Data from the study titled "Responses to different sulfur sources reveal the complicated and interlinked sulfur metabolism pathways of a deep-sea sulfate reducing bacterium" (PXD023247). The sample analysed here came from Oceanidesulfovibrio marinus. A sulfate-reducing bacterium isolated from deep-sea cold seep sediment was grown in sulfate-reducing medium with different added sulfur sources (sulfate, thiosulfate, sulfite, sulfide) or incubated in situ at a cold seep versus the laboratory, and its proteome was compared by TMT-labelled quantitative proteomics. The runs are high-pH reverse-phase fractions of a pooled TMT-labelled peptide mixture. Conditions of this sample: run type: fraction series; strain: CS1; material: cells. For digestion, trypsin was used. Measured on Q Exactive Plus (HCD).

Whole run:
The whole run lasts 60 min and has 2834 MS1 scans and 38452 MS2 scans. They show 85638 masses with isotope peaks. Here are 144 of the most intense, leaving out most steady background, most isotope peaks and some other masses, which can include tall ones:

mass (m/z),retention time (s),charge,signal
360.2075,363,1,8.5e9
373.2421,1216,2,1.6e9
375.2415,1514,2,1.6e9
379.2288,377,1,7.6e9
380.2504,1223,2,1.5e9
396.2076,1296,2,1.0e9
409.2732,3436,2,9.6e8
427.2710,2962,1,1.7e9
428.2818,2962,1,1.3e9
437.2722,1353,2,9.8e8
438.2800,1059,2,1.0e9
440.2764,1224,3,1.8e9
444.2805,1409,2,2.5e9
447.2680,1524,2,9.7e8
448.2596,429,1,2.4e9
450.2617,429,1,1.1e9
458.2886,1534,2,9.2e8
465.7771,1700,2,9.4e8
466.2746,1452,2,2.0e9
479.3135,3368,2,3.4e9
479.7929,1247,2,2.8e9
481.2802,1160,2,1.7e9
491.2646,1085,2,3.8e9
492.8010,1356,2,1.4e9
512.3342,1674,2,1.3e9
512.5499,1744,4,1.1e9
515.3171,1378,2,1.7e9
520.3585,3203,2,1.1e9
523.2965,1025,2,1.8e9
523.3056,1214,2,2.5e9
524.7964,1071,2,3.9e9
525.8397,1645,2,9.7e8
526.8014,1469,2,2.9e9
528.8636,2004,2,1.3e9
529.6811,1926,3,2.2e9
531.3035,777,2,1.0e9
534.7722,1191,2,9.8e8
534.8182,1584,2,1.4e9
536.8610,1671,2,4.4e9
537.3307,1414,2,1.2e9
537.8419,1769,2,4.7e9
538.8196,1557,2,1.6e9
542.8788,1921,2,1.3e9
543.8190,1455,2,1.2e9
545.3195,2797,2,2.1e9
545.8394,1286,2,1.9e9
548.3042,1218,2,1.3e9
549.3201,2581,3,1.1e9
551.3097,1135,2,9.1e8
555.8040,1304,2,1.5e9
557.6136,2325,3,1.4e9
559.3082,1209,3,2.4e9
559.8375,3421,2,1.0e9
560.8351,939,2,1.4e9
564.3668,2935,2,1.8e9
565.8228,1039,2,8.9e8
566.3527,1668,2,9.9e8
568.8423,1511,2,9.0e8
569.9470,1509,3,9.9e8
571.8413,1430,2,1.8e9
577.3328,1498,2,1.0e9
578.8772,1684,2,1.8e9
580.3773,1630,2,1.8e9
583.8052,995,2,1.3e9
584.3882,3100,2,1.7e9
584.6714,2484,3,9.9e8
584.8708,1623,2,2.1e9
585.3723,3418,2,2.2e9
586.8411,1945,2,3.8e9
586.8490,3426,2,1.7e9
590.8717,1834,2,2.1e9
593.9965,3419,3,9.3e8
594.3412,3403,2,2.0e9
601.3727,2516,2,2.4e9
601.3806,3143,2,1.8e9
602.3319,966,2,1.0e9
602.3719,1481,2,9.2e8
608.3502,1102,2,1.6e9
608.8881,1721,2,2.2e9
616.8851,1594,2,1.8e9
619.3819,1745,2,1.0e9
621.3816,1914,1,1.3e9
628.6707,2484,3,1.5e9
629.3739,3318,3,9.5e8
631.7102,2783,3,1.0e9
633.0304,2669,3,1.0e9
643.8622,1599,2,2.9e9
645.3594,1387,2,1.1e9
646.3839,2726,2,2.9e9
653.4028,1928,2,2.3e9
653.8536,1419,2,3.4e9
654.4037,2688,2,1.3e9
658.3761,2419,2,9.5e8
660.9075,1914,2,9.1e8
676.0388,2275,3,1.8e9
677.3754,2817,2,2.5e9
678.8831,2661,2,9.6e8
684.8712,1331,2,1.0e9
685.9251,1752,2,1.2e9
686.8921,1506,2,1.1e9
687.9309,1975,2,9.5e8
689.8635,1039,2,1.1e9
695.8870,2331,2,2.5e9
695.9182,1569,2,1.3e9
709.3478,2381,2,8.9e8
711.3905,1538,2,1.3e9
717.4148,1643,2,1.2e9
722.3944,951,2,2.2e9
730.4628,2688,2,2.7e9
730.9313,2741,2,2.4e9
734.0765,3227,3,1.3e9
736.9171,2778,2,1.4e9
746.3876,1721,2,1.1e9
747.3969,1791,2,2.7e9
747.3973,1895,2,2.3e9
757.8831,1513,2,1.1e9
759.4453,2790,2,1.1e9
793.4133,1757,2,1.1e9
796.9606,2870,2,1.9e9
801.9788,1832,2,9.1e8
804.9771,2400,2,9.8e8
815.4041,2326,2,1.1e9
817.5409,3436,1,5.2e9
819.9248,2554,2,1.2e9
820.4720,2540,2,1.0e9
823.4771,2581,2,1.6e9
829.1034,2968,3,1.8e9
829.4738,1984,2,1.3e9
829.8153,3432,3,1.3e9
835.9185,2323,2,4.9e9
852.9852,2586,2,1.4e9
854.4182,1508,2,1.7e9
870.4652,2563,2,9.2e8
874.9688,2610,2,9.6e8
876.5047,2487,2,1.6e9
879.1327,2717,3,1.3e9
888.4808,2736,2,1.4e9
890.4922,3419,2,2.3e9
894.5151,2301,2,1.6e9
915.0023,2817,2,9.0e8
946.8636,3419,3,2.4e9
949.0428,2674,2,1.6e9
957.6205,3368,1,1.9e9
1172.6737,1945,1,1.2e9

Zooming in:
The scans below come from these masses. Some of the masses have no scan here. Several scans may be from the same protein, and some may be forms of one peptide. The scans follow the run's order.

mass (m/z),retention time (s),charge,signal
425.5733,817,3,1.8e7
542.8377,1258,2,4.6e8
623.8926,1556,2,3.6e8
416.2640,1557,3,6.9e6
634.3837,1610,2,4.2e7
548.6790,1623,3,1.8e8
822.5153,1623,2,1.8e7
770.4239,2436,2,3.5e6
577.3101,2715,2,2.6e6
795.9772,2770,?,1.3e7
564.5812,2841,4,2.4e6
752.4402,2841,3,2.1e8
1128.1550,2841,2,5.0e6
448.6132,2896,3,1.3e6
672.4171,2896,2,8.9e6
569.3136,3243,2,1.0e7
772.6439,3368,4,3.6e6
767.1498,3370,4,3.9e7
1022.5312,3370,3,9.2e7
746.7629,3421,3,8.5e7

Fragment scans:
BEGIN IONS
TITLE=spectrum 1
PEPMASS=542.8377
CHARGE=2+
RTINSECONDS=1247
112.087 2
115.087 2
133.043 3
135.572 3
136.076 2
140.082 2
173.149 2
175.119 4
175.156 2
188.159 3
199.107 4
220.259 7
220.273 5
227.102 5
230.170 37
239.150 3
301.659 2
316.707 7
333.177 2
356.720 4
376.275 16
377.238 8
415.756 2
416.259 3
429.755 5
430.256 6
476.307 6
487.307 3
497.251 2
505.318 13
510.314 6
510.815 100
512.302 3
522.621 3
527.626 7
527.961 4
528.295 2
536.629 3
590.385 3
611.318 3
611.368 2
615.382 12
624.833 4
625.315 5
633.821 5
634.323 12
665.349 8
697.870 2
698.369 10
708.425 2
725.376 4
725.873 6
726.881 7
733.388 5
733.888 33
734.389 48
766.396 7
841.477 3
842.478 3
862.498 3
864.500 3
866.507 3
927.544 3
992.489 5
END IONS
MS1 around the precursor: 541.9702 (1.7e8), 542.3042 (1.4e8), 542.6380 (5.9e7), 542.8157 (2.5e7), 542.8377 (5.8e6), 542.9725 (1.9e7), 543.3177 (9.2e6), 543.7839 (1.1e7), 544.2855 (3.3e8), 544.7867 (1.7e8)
Candidate sequences: {"[TMT6plex]-GPQVIVSR": 0.90}
Explained peaks: imm. R-NH3 (112.087) | y1 (175.119) | tag ion (230.170) | b3 (512.302) | b4 (611.368)

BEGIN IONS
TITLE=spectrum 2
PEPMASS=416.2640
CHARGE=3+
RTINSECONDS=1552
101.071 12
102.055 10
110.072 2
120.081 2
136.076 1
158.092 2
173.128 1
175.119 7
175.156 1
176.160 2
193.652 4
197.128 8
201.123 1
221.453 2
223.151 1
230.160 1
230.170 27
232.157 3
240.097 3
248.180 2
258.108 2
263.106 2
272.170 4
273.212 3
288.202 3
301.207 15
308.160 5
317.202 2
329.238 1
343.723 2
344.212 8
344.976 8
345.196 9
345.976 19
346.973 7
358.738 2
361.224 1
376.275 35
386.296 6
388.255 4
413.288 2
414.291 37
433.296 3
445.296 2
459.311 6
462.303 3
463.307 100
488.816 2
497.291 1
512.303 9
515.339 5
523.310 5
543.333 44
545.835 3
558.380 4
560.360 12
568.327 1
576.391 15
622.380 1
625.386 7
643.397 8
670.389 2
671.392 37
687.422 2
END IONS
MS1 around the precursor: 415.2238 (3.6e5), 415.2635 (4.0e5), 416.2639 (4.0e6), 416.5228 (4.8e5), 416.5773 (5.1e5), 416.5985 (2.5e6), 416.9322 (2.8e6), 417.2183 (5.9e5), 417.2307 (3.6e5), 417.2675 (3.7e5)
Candidate sequences: {"[TMT6plex]-AIEQISK[TMT6plex]": 0.99}
Explained peaks: imm. Q (101.071) | imm. E (102.055) | internal-IS-CO (173.128) | internal-IS (201.123) | y2-H2O++ (223.151) | tag ion (230.170) | y2++ (232.157) | internal-EQ-H2O (240.097) | internal-EQ (258.108) | a1 (273.212) | b1 (301.207) | y4-H2O++ (343.723) | y4-NH3++ (344.212) | y1 (376.275) | a2 (386.296) | b2 (414.291) | y2-H2O (445.296) | y2 (463.307) | a3 (515.339) | b3 (543.333) | y3-H2O (558.380) | y3 (576.391) | a4 (643.397) | b4 (671.392) | y4-NH3 (687.422)

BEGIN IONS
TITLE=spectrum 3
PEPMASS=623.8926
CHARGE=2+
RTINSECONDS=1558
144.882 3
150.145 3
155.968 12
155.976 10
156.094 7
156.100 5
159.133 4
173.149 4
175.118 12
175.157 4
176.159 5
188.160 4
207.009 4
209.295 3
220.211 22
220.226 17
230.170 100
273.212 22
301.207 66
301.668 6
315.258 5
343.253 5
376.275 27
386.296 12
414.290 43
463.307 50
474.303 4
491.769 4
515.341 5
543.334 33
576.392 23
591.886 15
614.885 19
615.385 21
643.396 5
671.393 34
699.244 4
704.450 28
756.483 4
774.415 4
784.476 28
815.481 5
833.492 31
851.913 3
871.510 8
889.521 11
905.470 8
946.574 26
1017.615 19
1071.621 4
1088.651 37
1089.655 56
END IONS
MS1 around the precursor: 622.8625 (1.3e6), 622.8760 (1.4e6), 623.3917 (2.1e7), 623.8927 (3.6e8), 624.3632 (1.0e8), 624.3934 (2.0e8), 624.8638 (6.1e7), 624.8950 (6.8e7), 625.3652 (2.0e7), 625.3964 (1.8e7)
Same neutral mass as scan 2, in a different charge state and at about the same time. Shared peaks include scan 2's b1, b2, b3, b4, y1, y2 and y3.
Candidate sequences: {"[TMT6plex]-AIEQISK[TMT6plex]": 0.99}
Explained peaks: tag ion (230.170) | a1 (273.212) | b1 (301.207) | y1 (376.275) | a2 (386.296) | b2 (414.290) | y2 (463.307) | a3 (515.341) | b3 (543.334) | y3 (576.392) | p-H2O++ (614.885) | p-H2O++ 13C (615.385) | a4 (643.396) | b4 (671.393) | y4 (704.450) | a5 (756.483) | b5 (784.476) | y5-H2O (815.481) | y5 (833.492) | b6 (871.510) | y6 (946.574)

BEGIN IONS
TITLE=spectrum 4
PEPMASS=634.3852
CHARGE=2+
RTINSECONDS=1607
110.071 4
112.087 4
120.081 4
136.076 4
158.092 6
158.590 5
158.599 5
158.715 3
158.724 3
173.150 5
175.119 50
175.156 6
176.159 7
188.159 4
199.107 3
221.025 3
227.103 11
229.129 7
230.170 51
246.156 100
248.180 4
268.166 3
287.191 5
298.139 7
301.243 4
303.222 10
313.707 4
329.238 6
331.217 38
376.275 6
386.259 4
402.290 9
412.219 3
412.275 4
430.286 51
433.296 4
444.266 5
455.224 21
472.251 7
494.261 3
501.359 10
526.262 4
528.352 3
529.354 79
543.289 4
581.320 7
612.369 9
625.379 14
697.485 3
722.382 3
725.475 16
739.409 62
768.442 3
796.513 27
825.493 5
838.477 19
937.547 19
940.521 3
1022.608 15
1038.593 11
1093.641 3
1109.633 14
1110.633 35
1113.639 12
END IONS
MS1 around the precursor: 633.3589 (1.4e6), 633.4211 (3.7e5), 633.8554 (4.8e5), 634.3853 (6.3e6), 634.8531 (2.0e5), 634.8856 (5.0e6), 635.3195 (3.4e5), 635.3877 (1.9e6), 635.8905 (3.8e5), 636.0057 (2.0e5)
Candidate sequences: {"[TMT6plex]-TVVPVAPEAR": 0.99}
Explained peaks: imm. R-NH3 (112.087) | y1-NH3 (158.092) | y1 (175.119) | internal-PE-CO (199.107) | internal-PE (227.103) | y2-NH3 (229.129) | tag ion (230.170) | y2 (246.156) | internal-PVA (268.166) | internal-APE (298.139) | a1 (303.222) | b1 (331.217) | a2 (402.290) | b2-H2O (412.275) | b2 (430.286) | y4-NH3 (455.224) | y4 (472.251) | internal-PVAPE (494.261) | a3 (501.359) | y5-NH3 (526.262) | b3 (529.354) | y5 (543.289) | p-H2O++ (625.379) | a5 (697.485) | y7-NH3 (722.382) | b5 (725.475) | y7 (739.409) | b6 (796.513) | y8 (838.477) | y9 (937.547) | b8 (1022.608) | b9 (1093.641)

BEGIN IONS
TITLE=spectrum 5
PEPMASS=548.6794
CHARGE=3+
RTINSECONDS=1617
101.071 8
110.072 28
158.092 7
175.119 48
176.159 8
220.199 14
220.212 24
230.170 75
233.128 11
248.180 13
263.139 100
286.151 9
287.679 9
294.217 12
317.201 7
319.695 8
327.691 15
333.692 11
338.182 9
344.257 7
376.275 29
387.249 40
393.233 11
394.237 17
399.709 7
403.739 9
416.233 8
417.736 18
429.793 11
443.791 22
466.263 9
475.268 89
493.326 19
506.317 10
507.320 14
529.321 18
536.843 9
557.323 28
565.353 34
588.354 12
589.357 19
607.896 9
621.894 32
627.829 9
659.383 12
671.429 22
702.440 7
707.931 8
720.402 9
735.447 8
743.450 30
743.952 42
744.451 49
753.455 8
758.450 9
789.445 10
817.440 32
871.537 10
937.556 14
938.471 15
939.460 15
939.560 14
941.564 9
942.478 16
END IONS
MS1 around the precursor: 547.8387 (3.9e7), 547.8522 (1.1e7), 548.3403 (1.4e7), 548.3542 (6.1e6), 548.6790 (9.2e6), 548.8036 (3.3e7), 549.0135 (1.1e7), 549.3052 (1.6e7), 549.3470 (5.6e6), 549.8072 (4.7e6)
Candidate sequences: {"[TMT6plex]-K[TMT6plex]GEIVSGIVQR": 0.99}
Explained peaks: imm. Q (101.071) | y1-NH3 (158.092) | y1 (175.119) | tag ion (230.170) | y2-NH3 (286.151) | b1++ (294.217) | b3++ (387.249) | b4++ (443.791) | b5++ (493.326) | b6++ (536.843) | b7++ (565.353) | b8++ (621.894) | y6 (659.383) | b9++ (671.429) | y7 (758.450) | y8 (871.537)

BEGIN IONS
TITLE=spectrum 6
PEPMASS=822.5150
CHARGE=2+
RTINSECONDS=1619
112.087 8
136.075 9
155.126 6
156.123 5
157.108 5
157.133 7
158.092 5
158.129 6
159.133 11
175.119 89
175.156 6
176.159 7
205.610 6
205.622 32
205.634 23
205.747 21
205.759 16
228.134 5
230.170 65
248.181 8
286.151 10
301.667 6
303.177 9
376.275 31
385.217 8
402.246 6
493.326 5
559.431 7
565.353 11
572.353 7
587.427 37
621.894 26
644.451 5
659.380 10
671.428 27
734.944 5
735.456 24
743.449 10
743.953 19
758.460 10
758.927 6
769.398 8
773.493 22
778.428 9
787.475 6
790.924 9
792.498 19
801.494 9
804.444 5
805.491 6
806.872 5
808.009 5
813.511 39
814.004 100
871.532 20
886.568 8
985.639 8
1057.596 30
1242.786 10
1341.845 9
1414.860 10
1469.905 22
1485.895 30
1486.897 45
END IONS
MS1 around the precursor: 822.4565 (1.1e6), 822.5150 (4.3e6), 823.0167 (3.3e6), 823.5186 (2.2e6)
The same neutral mass as scan 5, at another charge and at about the same time. Recurring here: that scan's b5++, b7++, b8++, b9++, y1, y6, y7 and y8.
Candidate sequences: {"[TMT6plex]-K[TMT6plex]GEIVSGIVQR": 0.99}
Explained peaks: imm. R-NH3 (112.087) | y1-H2O (157.108) | y1-NH3 (158.092) | y1 (175.119) | internal-VQ (228.134) | tag ion (230.170) | y2-NH3 (286.151) | y2 (303.177) | y3-NH3 (385.217) | y3 (402.246) | b5++ (493.326) | a1 (559.431) | b7++ (565.353) | y5 (572.353) | b1 (587.427) | b8++ (621.894) | b2 (644.451) | y6 (659.380) | b9++ (671.428) | b10++ (735.456) | y7 (758.460) | b3 (773.493) | p-H2O++ (813.511) | p-NH3++ (814.004) | y8 (871.532) | b4 (886.568) | b5 (985.639) | y10 (1057.596) | b8 (1242.786) | b9 (1341.845) | b10 (1469.905)

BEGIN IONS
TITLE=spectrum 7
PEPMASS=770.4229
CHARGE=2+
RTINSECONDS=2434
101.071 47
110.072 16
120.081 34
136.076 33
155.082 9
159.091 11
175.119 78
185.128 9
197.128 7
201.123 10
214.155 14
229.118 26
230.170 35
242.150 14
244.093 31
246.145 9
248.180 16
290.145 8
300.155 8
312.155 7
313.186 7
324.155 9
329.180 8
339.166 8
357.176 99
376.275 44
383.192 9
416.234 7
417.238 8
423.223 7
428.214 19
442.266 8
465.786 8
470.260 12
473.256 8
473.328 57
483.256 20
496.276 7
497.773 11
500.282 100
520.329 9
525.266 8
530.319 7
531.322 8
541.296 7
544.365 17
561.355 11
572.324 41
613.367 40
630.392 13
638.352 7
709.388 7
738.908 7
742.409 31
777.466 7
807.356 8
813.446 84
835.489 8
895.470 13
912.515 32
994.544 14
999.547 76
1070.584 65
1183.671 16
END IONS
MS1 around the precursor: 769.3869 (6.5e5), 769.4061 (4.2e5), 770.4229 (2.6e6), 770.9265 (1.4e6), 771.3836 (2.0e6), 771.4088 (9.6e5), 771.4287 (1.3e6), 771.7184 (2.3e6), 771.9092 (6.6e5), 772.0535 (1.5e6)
Candidate sequences: {"LDQLASVAEIPIDR": 0.99}
Explained peaks: imm. Q (101.071) | y1 (175.119) | internal-LA (185.128) | a2 (201.123) | internal-QL-CO (214.155) | b2 (229.118) | internal-QL (242.150) | internal-DQ (244.093) | y2 (290.145) | internal-VAE (300.155) | internal-QLA (313.186) | a3 (329.180) | b3-H2O (339.166) | b3 (357.176) | internal-DQLA (428.214) | a4 (442.266) | b4 (470.260) | y4-NH3 (483.256) | y4 (500.282) | b5 (541.296) | y5 (613.367) | b7-H2O (709.388) | y6 (742.409) | y7 (813.446) | y8 (912.515) | y9 (999.547) | y10 (1070.584) | y11 (1183.671)

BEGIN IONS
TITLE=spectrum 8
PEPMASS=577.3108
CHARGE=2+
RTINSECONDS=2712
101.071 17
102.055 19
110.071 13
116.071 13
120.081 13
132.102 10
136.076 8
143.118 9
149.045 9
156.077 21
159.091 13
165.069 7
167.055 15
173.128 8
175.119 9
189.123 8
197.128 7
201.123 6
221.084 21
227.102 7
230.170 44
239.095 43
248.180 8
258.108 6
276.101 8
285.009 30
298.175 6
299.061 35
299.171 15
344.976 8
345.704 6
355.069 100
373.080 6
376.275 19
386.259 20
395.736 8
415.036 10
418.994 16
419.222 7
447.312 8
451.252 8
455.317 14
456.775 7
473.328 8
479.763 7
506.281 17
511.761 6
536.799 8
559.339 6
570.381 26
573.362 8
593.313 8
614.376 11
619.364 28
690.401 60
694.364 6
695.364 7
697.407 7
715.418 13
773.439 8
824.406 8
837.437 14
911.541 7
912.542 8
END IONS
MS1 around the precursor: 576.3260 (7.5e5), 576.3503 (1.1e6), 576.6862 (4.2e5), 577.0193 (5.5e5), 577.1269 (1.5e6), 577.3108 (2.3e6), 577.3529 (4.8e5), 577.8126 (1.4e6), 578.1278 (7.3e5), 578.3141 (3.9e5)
Candidate sequences: {"[TMT6plex]-FELAM[Oxidation]QGI": 0.99}
Explained peaks: imm. Q (101.071) | imm. E (102.055) | imm. F (120.081) | y1 (132.102) | y2 (189.123) | tag ion (230.170) | y3-H2O (299.171) | b2 (506.281) | b3 (619.364) | b4 (690.401) | b5-CH4SO (773.439) | b5 (837.437)

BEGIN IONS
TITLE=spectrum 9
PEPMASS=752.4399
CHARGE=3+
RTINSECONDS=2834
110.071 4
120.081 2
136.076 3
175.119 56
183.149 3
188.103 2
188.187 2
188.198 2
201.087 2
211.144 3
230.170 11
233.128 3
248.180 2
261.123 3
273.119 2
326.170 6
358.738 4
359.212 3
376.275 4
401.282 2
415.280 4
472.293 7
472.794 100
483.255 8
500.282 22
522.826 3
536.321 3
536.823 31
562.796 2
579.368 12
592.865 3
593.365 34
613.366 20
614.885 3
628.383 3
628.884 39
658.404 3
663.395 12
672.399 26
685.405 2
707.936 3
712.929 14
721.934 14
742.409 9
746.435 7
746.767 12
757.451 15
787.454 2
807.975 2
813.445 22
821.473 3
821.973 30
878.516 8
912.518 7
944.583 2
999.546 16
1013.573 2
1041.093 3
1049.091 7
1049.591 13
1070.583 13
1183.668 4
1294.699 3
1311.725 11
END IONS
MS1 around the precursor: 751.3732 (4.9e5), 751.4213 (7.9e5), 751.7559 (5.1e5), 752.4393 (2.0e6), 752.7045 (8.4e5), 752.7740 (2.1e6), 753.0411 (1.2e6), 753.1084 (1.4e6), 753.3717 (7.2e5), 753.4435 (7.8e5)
Against scan 7, this peptide measures about 715.47 Da heavier. Recurring here: that scan's y4, y5, y6, y7, y8, y9, y10 and y11. Shifted by that mass: that scan's b2 to 944.583 (b4 here).
Candidate sequences: {"[TMT6plex]-EK[TMT6plex]LDQLASVAEIPIDR": 0.99}
Explained peaks: y1 (175.119) | internal-IP-CO (183.149) | internal-AE (201.087) | internal-IP (211.144) | tag ion (230.170) | y2-NH3 (273.119) | internal-PID (326.170) | b2++ (358.738) | b1 (359.212) | b3++ (415.280) | b4++ (472.794) | y4-NH3 (483.255) | y4 (500.282) | b5++ (536.823) | b6++ (593.365) | y5 (613.366) | b7++ (628.884) | b8-H2O++ (663.395) | b8++ (672.399) | b9-H2O++ (712.929) | b9++ (721.934) | y6 (742.409) | p-H2O+++ (746.435) | p-NH3+++ (746.767) | b10++ (757.451) | y7 (813.445) | b11++ (821.973) | b12++ (878.516) | y8 (912.518) | b4 (944.583) | y9 (999.546) | b15++ (1041.093) | y10 (1070.583) | y11 (1183.668) | y12-NH3 (1294.699) | y12 (1311.725)

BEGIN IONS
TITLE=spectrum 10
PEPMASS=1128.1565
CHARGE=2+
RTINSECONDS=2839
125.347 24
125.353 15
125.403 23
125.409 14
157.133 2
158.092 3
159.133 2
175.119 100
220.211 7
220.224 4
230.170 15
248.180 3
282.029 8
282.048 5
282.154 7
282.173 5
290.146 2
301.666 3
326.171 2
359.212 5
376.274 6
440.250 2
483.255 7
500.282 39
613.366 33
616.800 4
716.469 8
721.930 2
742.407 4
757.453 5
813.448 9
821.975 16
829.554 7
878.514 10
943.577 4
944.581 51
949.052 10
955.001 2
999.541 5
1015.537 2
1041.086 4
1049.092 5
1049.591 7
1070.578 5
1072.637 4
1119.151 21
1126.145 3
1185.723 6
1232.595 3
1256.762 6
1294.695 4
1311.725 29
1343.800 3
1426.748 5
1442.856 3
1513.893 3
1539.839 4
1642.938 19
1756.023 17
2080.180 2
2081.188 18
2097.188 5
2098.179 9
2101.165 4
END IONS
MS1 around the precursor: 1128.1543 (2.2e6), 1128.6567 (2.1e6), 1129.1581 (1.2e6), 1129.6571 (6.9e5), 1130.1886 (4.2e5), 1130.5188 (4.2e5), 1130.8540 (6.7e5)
The same neutral mass as scan 9, in a different charge state and at about the same time. The peaks in common include scan 9's y1, y4, y5, y6, y7, y9, y10 and y12.
Candidate sequences: {"[TMT6plex]-EK[TMT6plex]LDQLASVAEIPIDR": 0.99}
Explained peaks: y1-NH3 (158.092) | y1 (175.119) | tag ion (230.170) | y2 (290.146) | internal-PID (326.171) | b1 (359.212) | y4-NH3 (483.255) | y4 (500.282) | y5 (613.366) | b2 (716.469) | b9++ (721.930) | y6 (742.407) | b10++ (757.453) | y7 (813.448) | b11++ (821.975) | b3 (829.554) | b12++ (878.514) | b4 (944.581) | y15++ (949.052) | y9 (999.541) | b15++ (1041.086) | y10 (1070.578) | b5 (1072.637) | p-H2O++ (1119.151) | b6 (1185.723) | b7 (1256.762) | y12-NH3 (1294.695) | y12 (1311.725) | b8 (1343.800) | y13 (1426.748) | b9 (1442.856) | b10 (1513.893) | y14 (1539.839) | b11 (1642.938) | b12 (1756.023) | b15 (2081.188)

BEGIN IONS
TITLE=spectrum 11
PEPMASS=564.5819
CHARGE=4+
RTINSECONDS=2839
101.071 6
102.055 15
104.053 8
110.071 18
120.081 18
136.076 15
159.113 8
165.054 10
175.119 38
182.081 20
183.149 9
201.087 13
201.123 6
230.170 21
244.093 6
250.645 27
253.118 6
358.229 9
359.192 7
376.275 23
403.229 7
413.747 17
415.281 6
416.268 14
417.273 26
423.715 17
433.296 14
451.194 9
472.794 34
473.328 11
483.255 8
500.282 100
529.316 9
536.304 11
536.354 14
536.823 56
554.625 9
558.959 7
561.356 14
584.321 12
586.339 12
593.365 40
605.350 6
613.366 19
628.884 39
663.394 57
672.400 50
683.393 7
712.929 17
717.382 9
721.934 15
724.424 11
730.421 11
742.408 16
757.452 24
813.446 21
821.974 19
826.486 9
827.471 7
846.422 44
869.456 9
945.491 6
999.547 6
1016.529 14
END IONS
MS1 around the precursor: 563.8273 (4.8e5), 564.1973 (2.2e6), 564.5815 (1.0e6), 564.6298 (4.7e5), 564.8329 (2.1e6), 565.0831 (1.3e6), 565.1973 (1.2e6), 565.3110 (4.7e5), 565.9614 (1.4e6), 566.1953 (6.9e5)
Same neutral mass as scan 10, in a different charge state and at about the same time. The peaks in common include that scan's b10++, b11++, y1, y4, y5, y6, y7 and y9.
Candidate sequences: {"[TMT6plex]-EK[TMT6plex]LDQLASVAEIPIDR": 0.98}
Explained peaks: imm. Q (101.071) | imm. E (102.055) | y1 (175.119) | internal-AE (201.087) | tag ion (230.170) | internal-DQ (244.093) | y4++ (250.645) | y3 (403.229) | b3++ (415.281) | b4++ (472.794) | y4-NH3 (483.255) | y4 (500.282) | b5++ (536.823) | b6++ (593.365) | y5 (613.366) | b7++ (628.884) | b8-H2O++ (663.394) | b8++ (672.400) | b9-H2O++ (712.929) | b9++ (721.934) | y6 (742.408) | b10++ (757.452) | y7 (813.446) | b11++ (821.974) | y9 (999.547)

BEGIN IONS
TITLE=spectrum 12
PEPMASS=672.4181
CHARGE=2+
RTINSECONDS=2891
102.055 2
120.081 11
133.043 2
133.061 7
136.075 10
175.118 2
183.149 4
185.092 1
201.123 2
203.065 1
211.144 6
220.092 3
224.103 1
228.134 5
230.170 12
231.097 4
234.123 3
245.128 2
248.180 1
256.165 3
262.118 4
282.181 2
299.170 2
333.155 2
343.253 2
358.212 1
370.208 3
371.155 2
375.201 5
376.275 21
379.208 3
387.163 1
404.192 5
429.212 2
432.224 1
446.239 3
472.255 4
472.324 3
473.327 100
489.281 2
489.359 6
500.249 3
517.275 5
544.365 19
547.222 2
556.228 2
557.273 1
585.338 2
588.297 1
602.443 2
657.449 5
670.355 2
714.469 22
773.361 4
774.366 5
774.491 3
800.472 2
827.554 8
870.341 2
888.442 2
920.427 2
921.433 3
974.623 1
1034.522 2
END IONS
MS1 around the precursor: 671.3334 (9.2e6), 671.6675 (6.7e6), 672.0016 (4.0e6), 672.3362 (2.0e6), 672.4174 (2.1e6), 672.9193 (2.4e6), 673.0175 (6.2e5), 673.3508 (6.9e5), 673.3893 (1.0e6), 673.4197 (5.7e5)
Candidate sequences: {"AAINFLGLAPK[TMT6plex]": 0.99}
Explained peaks: imm. F (120.081) | internal-IN (228.134) | tag ion (230.170) | internal-NF-CO (234.123) | b3 (256.165) | internal-NF (262.118) | internal-LAP (282.181) | internal-AIN (299.170) | b4 (370.208) | internal-INF (375.201) | y1 (376.275) | internal-NFLG (432.224) | internal-AINF (446.239) | y2 (473.327) | a5 (489.281) | b5-NH3 (500.249) | b5 (517.275) | y3 (544.365) | y4 (657.449) | b7-NH3 (670.355) | y5 (714.469) | b8 (800.472) | y6 (827.554) | y7 (974.623)

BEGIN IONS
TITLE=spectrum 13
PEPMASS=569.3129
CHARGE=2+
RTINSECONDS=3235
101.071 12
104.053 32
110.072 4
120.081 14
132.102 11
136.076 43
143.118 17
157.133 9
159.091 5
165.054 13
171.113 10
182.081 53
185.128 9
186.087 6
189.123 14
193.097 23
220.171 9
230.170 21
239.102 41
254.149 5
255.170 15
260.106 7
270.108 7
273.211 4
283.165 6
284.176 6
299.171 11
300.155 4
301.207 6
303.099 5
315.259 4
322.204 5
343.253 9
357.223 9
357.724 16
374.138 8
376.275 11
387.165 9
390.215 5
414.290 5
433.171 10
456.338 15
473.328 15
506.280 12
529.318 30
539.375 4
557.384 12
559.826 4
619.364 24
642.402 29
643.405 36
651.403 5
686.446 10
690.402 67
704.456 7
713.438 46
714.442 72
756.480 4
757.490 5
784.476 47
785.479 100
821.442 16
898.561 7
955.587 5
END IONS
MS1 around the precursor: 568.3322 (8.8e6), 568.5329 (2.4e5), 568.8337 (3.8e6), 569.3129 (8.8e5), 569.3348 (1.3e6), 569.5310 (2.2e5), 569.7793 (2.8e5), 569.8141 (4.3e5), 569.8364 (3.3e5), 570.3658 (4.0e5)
Relative to scan 8, this peptide measures about 16.00 Da lighter. Shared peaks include scan 8's b2, b3, b4, y1 and y2. Shifted by that mass: scan 8's b5 to 821.442.
Candidate sequences: {"[TMT6plex]-FELAMQGI": 0.99}
Explained peaks: imm. Q (101.071) | imm. M (104.053) | imm. F (120.081) | y1 (132.102) | y2-H2O (171.113) | y2 (189.123) | tag ion (230.170) | y3-H2O (299.171) | y3-NH3 (300.155) | b2 (506.280) | b3 (619.364) | b4 (690.402) | b5 (821.442)

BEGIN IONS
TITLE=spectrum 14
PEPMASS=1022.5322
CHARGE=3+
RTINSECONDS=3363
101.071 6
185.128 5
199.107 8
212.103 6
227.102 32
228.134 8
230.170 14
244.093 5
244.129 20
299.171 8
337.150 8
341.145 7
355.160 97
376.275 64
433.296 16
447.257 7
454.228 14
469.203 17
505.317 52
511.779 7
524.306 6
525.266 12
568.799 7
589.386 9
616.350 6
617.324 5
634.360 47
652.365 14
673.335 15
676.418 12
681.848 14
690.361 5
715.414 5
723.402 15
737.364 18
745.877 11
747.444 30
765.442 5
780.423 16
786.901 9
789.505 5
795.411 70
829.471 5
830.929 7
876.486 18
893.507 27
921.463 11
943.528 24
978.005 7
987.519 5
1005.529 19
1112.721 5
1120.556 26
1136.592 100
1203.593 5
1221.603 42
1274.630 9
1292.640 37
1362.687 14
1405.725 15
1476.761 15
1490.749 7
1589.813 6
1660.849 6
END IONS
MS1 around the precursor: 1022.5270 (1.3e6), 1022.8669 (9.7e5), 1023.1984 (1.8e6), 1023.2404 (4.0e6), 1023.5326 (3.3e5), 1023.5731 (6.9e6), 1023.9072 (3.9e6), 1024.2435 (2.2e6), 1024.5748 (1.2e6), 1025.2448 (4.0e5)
Candidate sequences: {"[TMT6plex]-FFQAGLENPEQVALATDEELEEK[TMT6plex]": 0.99}
Explained peaks: imm. Q (101.071) | internal-AL (185.128) | internal-PE-CO (199.107) | internal-NP (212.103) | internal-PE (227.102) | internal-QV (228.134) | tag ion (230.170) | internal-EN (244.093) | internal-QVA (299.171) | internal-PEQ-H2O (337.150) | internal-ENP (341.145) | internal-PEQ (355.160) | y1 (376.275) | internal-LENP (454.228) | internal-NPEQ (469.203) | y2 (505.317) | b2 (524.306) | internal-PEQVA (525.266) | y3-H2O (616.350) | y3 (634.360) | b3 (652.365) | b4 (723.402) | y4 (747.444) | b5 (780.423) | y5 (876.486) | b6 (893.507) | y6-H2O (987.519) | y6 (1005.529) | y7 (1120.556) | b8 (1136.592) | y8-H2O (1203.593) | y8 (1221.603) | y9-H2O (1274.630) | y9 (1292.640) | b10 (1362.687) | y10 (1405.725) | y11 (1476.761) | b11 (1490.749) | b12 (1589.813) | b13 (1660.849)

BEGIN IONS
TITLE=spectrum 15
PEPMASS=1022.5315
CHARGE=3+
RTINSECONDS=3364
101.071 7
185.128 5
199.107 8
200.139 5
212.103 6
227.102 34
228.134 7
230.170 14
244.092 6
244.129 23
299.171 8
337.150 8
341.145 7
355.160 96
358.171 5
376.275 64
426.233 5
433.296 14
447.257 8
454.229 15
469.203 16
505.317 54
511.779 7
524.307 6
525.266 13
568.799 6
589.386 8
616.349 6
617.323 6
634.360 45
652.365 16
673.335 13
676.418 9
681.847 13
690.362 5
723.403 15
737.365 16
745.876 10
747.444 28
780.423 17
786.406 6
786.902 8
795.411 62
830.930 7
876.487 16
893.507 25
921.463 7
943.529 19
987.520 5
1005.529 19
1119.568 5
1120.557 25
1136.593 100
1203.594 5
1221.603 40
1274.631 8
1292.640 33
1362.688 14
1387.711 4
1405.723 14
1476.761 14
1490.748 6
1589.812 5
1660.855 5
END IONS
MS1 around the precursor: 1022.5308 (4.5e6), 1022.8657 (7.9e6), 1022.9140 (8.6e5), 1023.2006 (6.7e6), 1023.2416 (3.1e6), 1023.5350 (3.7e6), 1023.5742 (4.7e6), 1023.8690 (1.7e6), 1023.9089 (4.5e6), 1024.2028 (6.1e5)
Same precursor as scan 14 and at about the same time. Recurring here: scan 14's y4, y5, y6, y7, y8, y9, y10 and y11.
Candidate sequences: {"[TMT6plex]-FFQAGLENPEQVALATDEELEEK[TMT6plex]": 0.99}
Explained peaks: imm. Q (101.071) | internal-AL (185.128) | internal-PE-CO (199.107) | internal-QV-CO (200.139) | internal-NP (212.103) | internal-PE (227.102) | internal-QV (228.134) | tag ion (230.170) | internal-EN (244.092) | internal-QVA (299.171) | internal-PEQ-H2O (337.150) | internal-ENP (341.145) | internal-PEQ (355.160) | y1 (376.275) | internal-LENP (454.229) | internal-NPEQ (469.203) | y2 (505.317) | b2 (524.307) | internal-PEQVA (525.266) | y3-H2O (616.349) | y3 (634.360) | b3 (652.365) | b4 (723.403) | y4 (747.444) | b5 (780.423) | y5 (876.487) | b6 (893.507) | y6-H2O (987.520) | y6 (1005.529) | b8-NH3 (1119.568) | y7 (1120.557) | b8 (1136.593) | y8-H2O (1203.594) | y8 (1221.603) | y9-H2O (1274.631) | y9 (1292.640) | b10 (1362.688) | y10-H2O (1387.711) | y10 (1405.723) | y11 (1476.761) | b11 (1490.748) | b12 (1589.812) | b13 (1660.855)

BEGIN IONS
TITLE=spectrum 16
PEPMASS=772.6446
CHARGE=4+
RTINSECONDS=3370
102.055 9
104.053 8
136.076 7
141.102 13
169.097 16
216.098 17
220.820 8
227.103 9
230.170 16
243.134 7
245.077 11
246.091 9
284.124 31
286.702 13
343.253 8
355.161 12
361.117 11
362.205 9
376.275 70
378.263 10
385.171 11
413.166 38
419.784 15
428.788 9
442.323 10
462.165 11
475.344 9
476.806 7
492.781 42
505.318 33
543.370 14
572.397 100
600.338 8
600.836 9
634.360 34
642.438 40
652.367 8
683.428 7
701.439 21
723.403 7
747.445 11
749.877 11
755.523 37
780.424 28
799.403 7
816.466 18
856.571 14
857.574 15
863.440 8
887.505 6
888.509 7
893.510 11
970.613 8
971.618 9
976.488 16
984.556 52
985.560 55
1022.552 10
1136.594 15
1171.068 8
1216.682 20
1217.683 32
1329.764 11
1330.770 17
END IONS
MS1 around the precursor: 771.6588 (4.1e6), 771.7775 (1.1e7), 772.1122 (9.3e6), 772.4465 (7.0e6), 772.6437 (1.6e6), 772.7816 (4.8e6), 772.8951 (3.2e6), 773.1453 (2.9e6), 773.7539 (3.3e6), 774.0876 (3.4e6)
Compared with scan 14, the neutral mass is about 21.97 Da heavier. The peaks in common include scan 14's b4, b5, b6, b8, y1, y2, y3 and y4.
Candidate sequences: {"[TMT6plex]-FFQAGLENPEQVALATDEELEEK[TMT6plex] with a sodium ion in place of a proton (+21.982 Da) (unlocalised)": 0.90}
Explained peaks: imm. E (102.055) | tag ion (230.170) | internal-PEQ (355.161) | y1 (376.275) | y2 (505.318) | y3 (634.360) | b3 (652.367) | b4 (723.403) | y4 (747.445) | y11++ (749.877) | b5 (780.424) | y13++ (863.440) | b6 (893.510) | y15++ (976.488) | b7 (1022.552) | b8 (1136.594)

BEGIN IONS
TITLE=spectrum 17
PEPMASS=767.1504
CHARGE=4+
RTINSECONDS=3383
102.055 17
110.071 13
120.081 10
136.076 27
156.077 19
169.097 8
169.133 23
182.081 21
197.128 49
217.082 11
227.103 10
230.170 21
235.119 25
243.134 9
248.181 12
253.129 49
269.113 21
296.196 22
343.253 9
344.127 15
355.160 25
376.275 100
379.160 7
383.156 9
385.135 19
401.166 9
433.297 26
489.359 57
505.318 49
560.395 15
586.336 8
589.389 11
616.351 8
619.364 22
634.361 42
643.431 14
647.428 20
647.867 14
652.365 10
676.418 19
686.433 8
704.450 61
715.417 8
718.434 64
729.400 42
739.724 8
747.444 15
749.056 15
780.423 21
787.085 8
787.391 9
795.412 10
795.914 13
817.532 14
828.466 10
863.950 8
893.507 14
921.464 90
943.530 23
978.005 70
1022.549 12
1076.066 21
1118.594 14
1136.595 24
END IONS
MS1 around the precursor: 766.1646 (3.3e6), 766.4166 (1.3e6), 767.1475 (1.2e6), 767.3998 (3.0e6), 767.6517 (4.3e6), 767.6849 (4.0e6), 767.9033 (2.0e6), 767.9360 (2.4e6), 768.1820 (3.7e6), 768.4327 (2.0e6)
Same neutral mass as scan 15, in a different charge state and at about the same time. Recurring here: that scan's b3, b5, b6, b8, y1, y2, y3 and y4.
Candidate sequences: {"[TMT6plex]-FFQAGLENPEQVALATDEELEEK[TMT6plex]": 0.90}
Explained peaks: imm. E (102.055) | imm. F (120.081) | tag ion (230.170) | internal-PEQ (355.160) | y1 (376.275) | y2 (505.318) | y3-H2O (616.351) | y3 (634.361) | b3 (652.365) | y4 (747.444) | b5 (780.423) | b6 (893.507) | b7 (1022.549) | b8 (1136.595)

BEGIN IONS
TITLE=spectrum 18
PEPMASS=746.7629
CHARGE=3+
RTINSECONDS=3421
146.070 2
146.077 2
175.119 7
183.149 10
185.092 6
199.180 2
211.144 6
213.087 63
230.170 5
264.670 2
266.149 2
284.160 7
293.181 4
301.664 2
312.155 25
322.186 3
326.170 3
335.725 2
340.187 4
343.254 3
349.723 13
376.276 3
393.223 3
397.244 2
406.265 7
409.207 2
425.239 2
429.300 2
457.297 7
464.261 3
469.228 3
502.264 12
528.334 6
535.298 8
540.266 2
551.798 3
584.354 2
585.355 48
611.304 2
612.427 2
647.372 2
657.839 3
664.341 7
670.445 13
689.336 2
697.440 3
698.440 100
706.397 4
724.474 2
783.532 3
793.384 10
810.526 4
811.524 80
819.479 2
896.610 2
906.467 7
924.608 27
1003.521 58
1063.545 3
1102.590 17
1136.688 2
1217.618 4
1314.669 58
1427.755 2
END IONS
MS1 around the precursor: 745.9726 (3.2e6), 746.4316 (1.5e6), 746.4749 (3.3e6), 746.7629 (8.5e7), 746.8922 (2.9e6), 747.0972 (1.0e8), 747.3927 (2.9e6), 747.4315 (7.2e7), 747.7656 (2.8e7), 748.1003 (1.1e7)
Candidate sequences: {"[TMT6plex]-AGVAGIIIPDVPLEEAAAFR": 0.99}
Explained peaks: y1 (175.119) | internal-IP-CO (183.149) | internal-PD-CO (185.092) | internal-IP (211.144) | internal-PD (213.087) | tag ion (230.170) | internal-PDV (312.155) | y2 (322.186) | internal-IPD (326.170) | internal-PLE (340.187) | y3 (393.223) | internal-PDVP (409.207) | internal-IPDV (425.239) | a3 (429.300) | b3 (457.297) | y4 (464.261) | internal-PLEE (469.228) | y9++ (502.264) | b4 (528.334) | y5 (535.298) | internal-PLEEA (540.266) | y10++ (551.798) | b5 (585.355) | internal-PLEEAA (611.304) | y12++ (657.839) | y6 (664.341) | a6 (670.445) | b6 (698.440) | a7 (783.532) | y7 (793.384) | b7 (811.524) | a8 (896.610) | y8 (906.467) | b8 (924.608) | y9 (1003.521) | y10 (1102.590) | b10 (1136.688) | y11 (1217.618) | y12 (1314.669) | y13 (1427.755)

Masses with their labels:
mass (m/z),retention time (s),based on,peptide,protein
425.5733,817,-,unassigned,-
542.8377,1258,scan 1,[TMT6plex]-GPQVIVSR,nusA
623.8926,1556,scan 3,[TMT6plex]-AIEQISK[TMT6plex],nusA
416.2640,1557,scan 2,[TMT6plex]-AIEQISK[TMT6plex],nusA
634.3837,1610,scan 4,[TMT6plex]-TVVPVAPEAR,Peptidase M48 (A0ABX6NH11)
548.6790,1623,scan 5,[TMT6plex]-K[TMT6plex]GEIVSGIVQR,nusA
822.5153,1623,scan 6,[TMT6plex]-K[TMT6plex]GEIVSGIVQR,nusA
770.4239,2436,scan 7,LDQLASVAEIPIDR,nusA
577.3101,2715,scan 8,[TMT6plex]-FELAM[Oxidation]QGI,Peptidase M48 (A0ABX6NH11)
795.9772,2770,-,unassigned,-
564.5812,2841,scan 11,[TMT6plex]-EK[TMT6plex]LDQLASVAEIPIDR,nusA
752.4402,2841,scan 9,[TMT6plex]-EK[TMT6plex]LDQLASVAEIPIDR,nusA
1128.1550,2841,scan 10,[TMT6plex]-EK[TMT6plex]LDQLASVAEIPIDR,nusA
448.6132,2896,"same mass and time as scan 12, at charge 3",AAINFLGLAPK[TMT6plex],nusA
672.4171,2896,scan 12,AAINFLGLAPK[TMT6plex],nusA
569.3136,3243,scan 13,[TMT6plex]-FELAMQGI,Peptidase M48 (A0ABX6NH11)
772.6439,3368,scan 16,[TMT6plex]-FFQAGLENPEQVALATDEELEEK[TMT6plex] + a sodium ion in place of a proton (+21.982 Da) (site open),nusA
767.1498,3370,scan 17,[TMT6plex]-FFQAGLENPEQVALATDEELEEK[TMT6plex],nusA
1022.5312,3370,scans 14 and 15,[TMT6plex]-FFQAGLENPEQVALATDEELEEK[TMT6plex],nusA
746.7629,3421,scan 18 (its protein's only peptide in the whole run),[TMT6plex]-AGVAGIIIPDVPLEEAAAFR,trpA (rests on one peptide)

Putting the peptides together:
- Scans 1, 2, 3, 5, 6, 7, 9, 10, 11, 12, 14, 15, 16 and 17: 7 peptides of Transcription termination/antitermination protein NusA (nusA, A0A6P1ZGN3). These scans cover residues 8-14, 134-144, 191-198, 351-389 and 402-412 of its 459 residues.
- Scans 4, 8 and 13: 2 peptides of Peptidase M48 (E8L03_08090, A0ABX6NH11). These scans cover residues 281-290 and 294-301 of its 301 residues.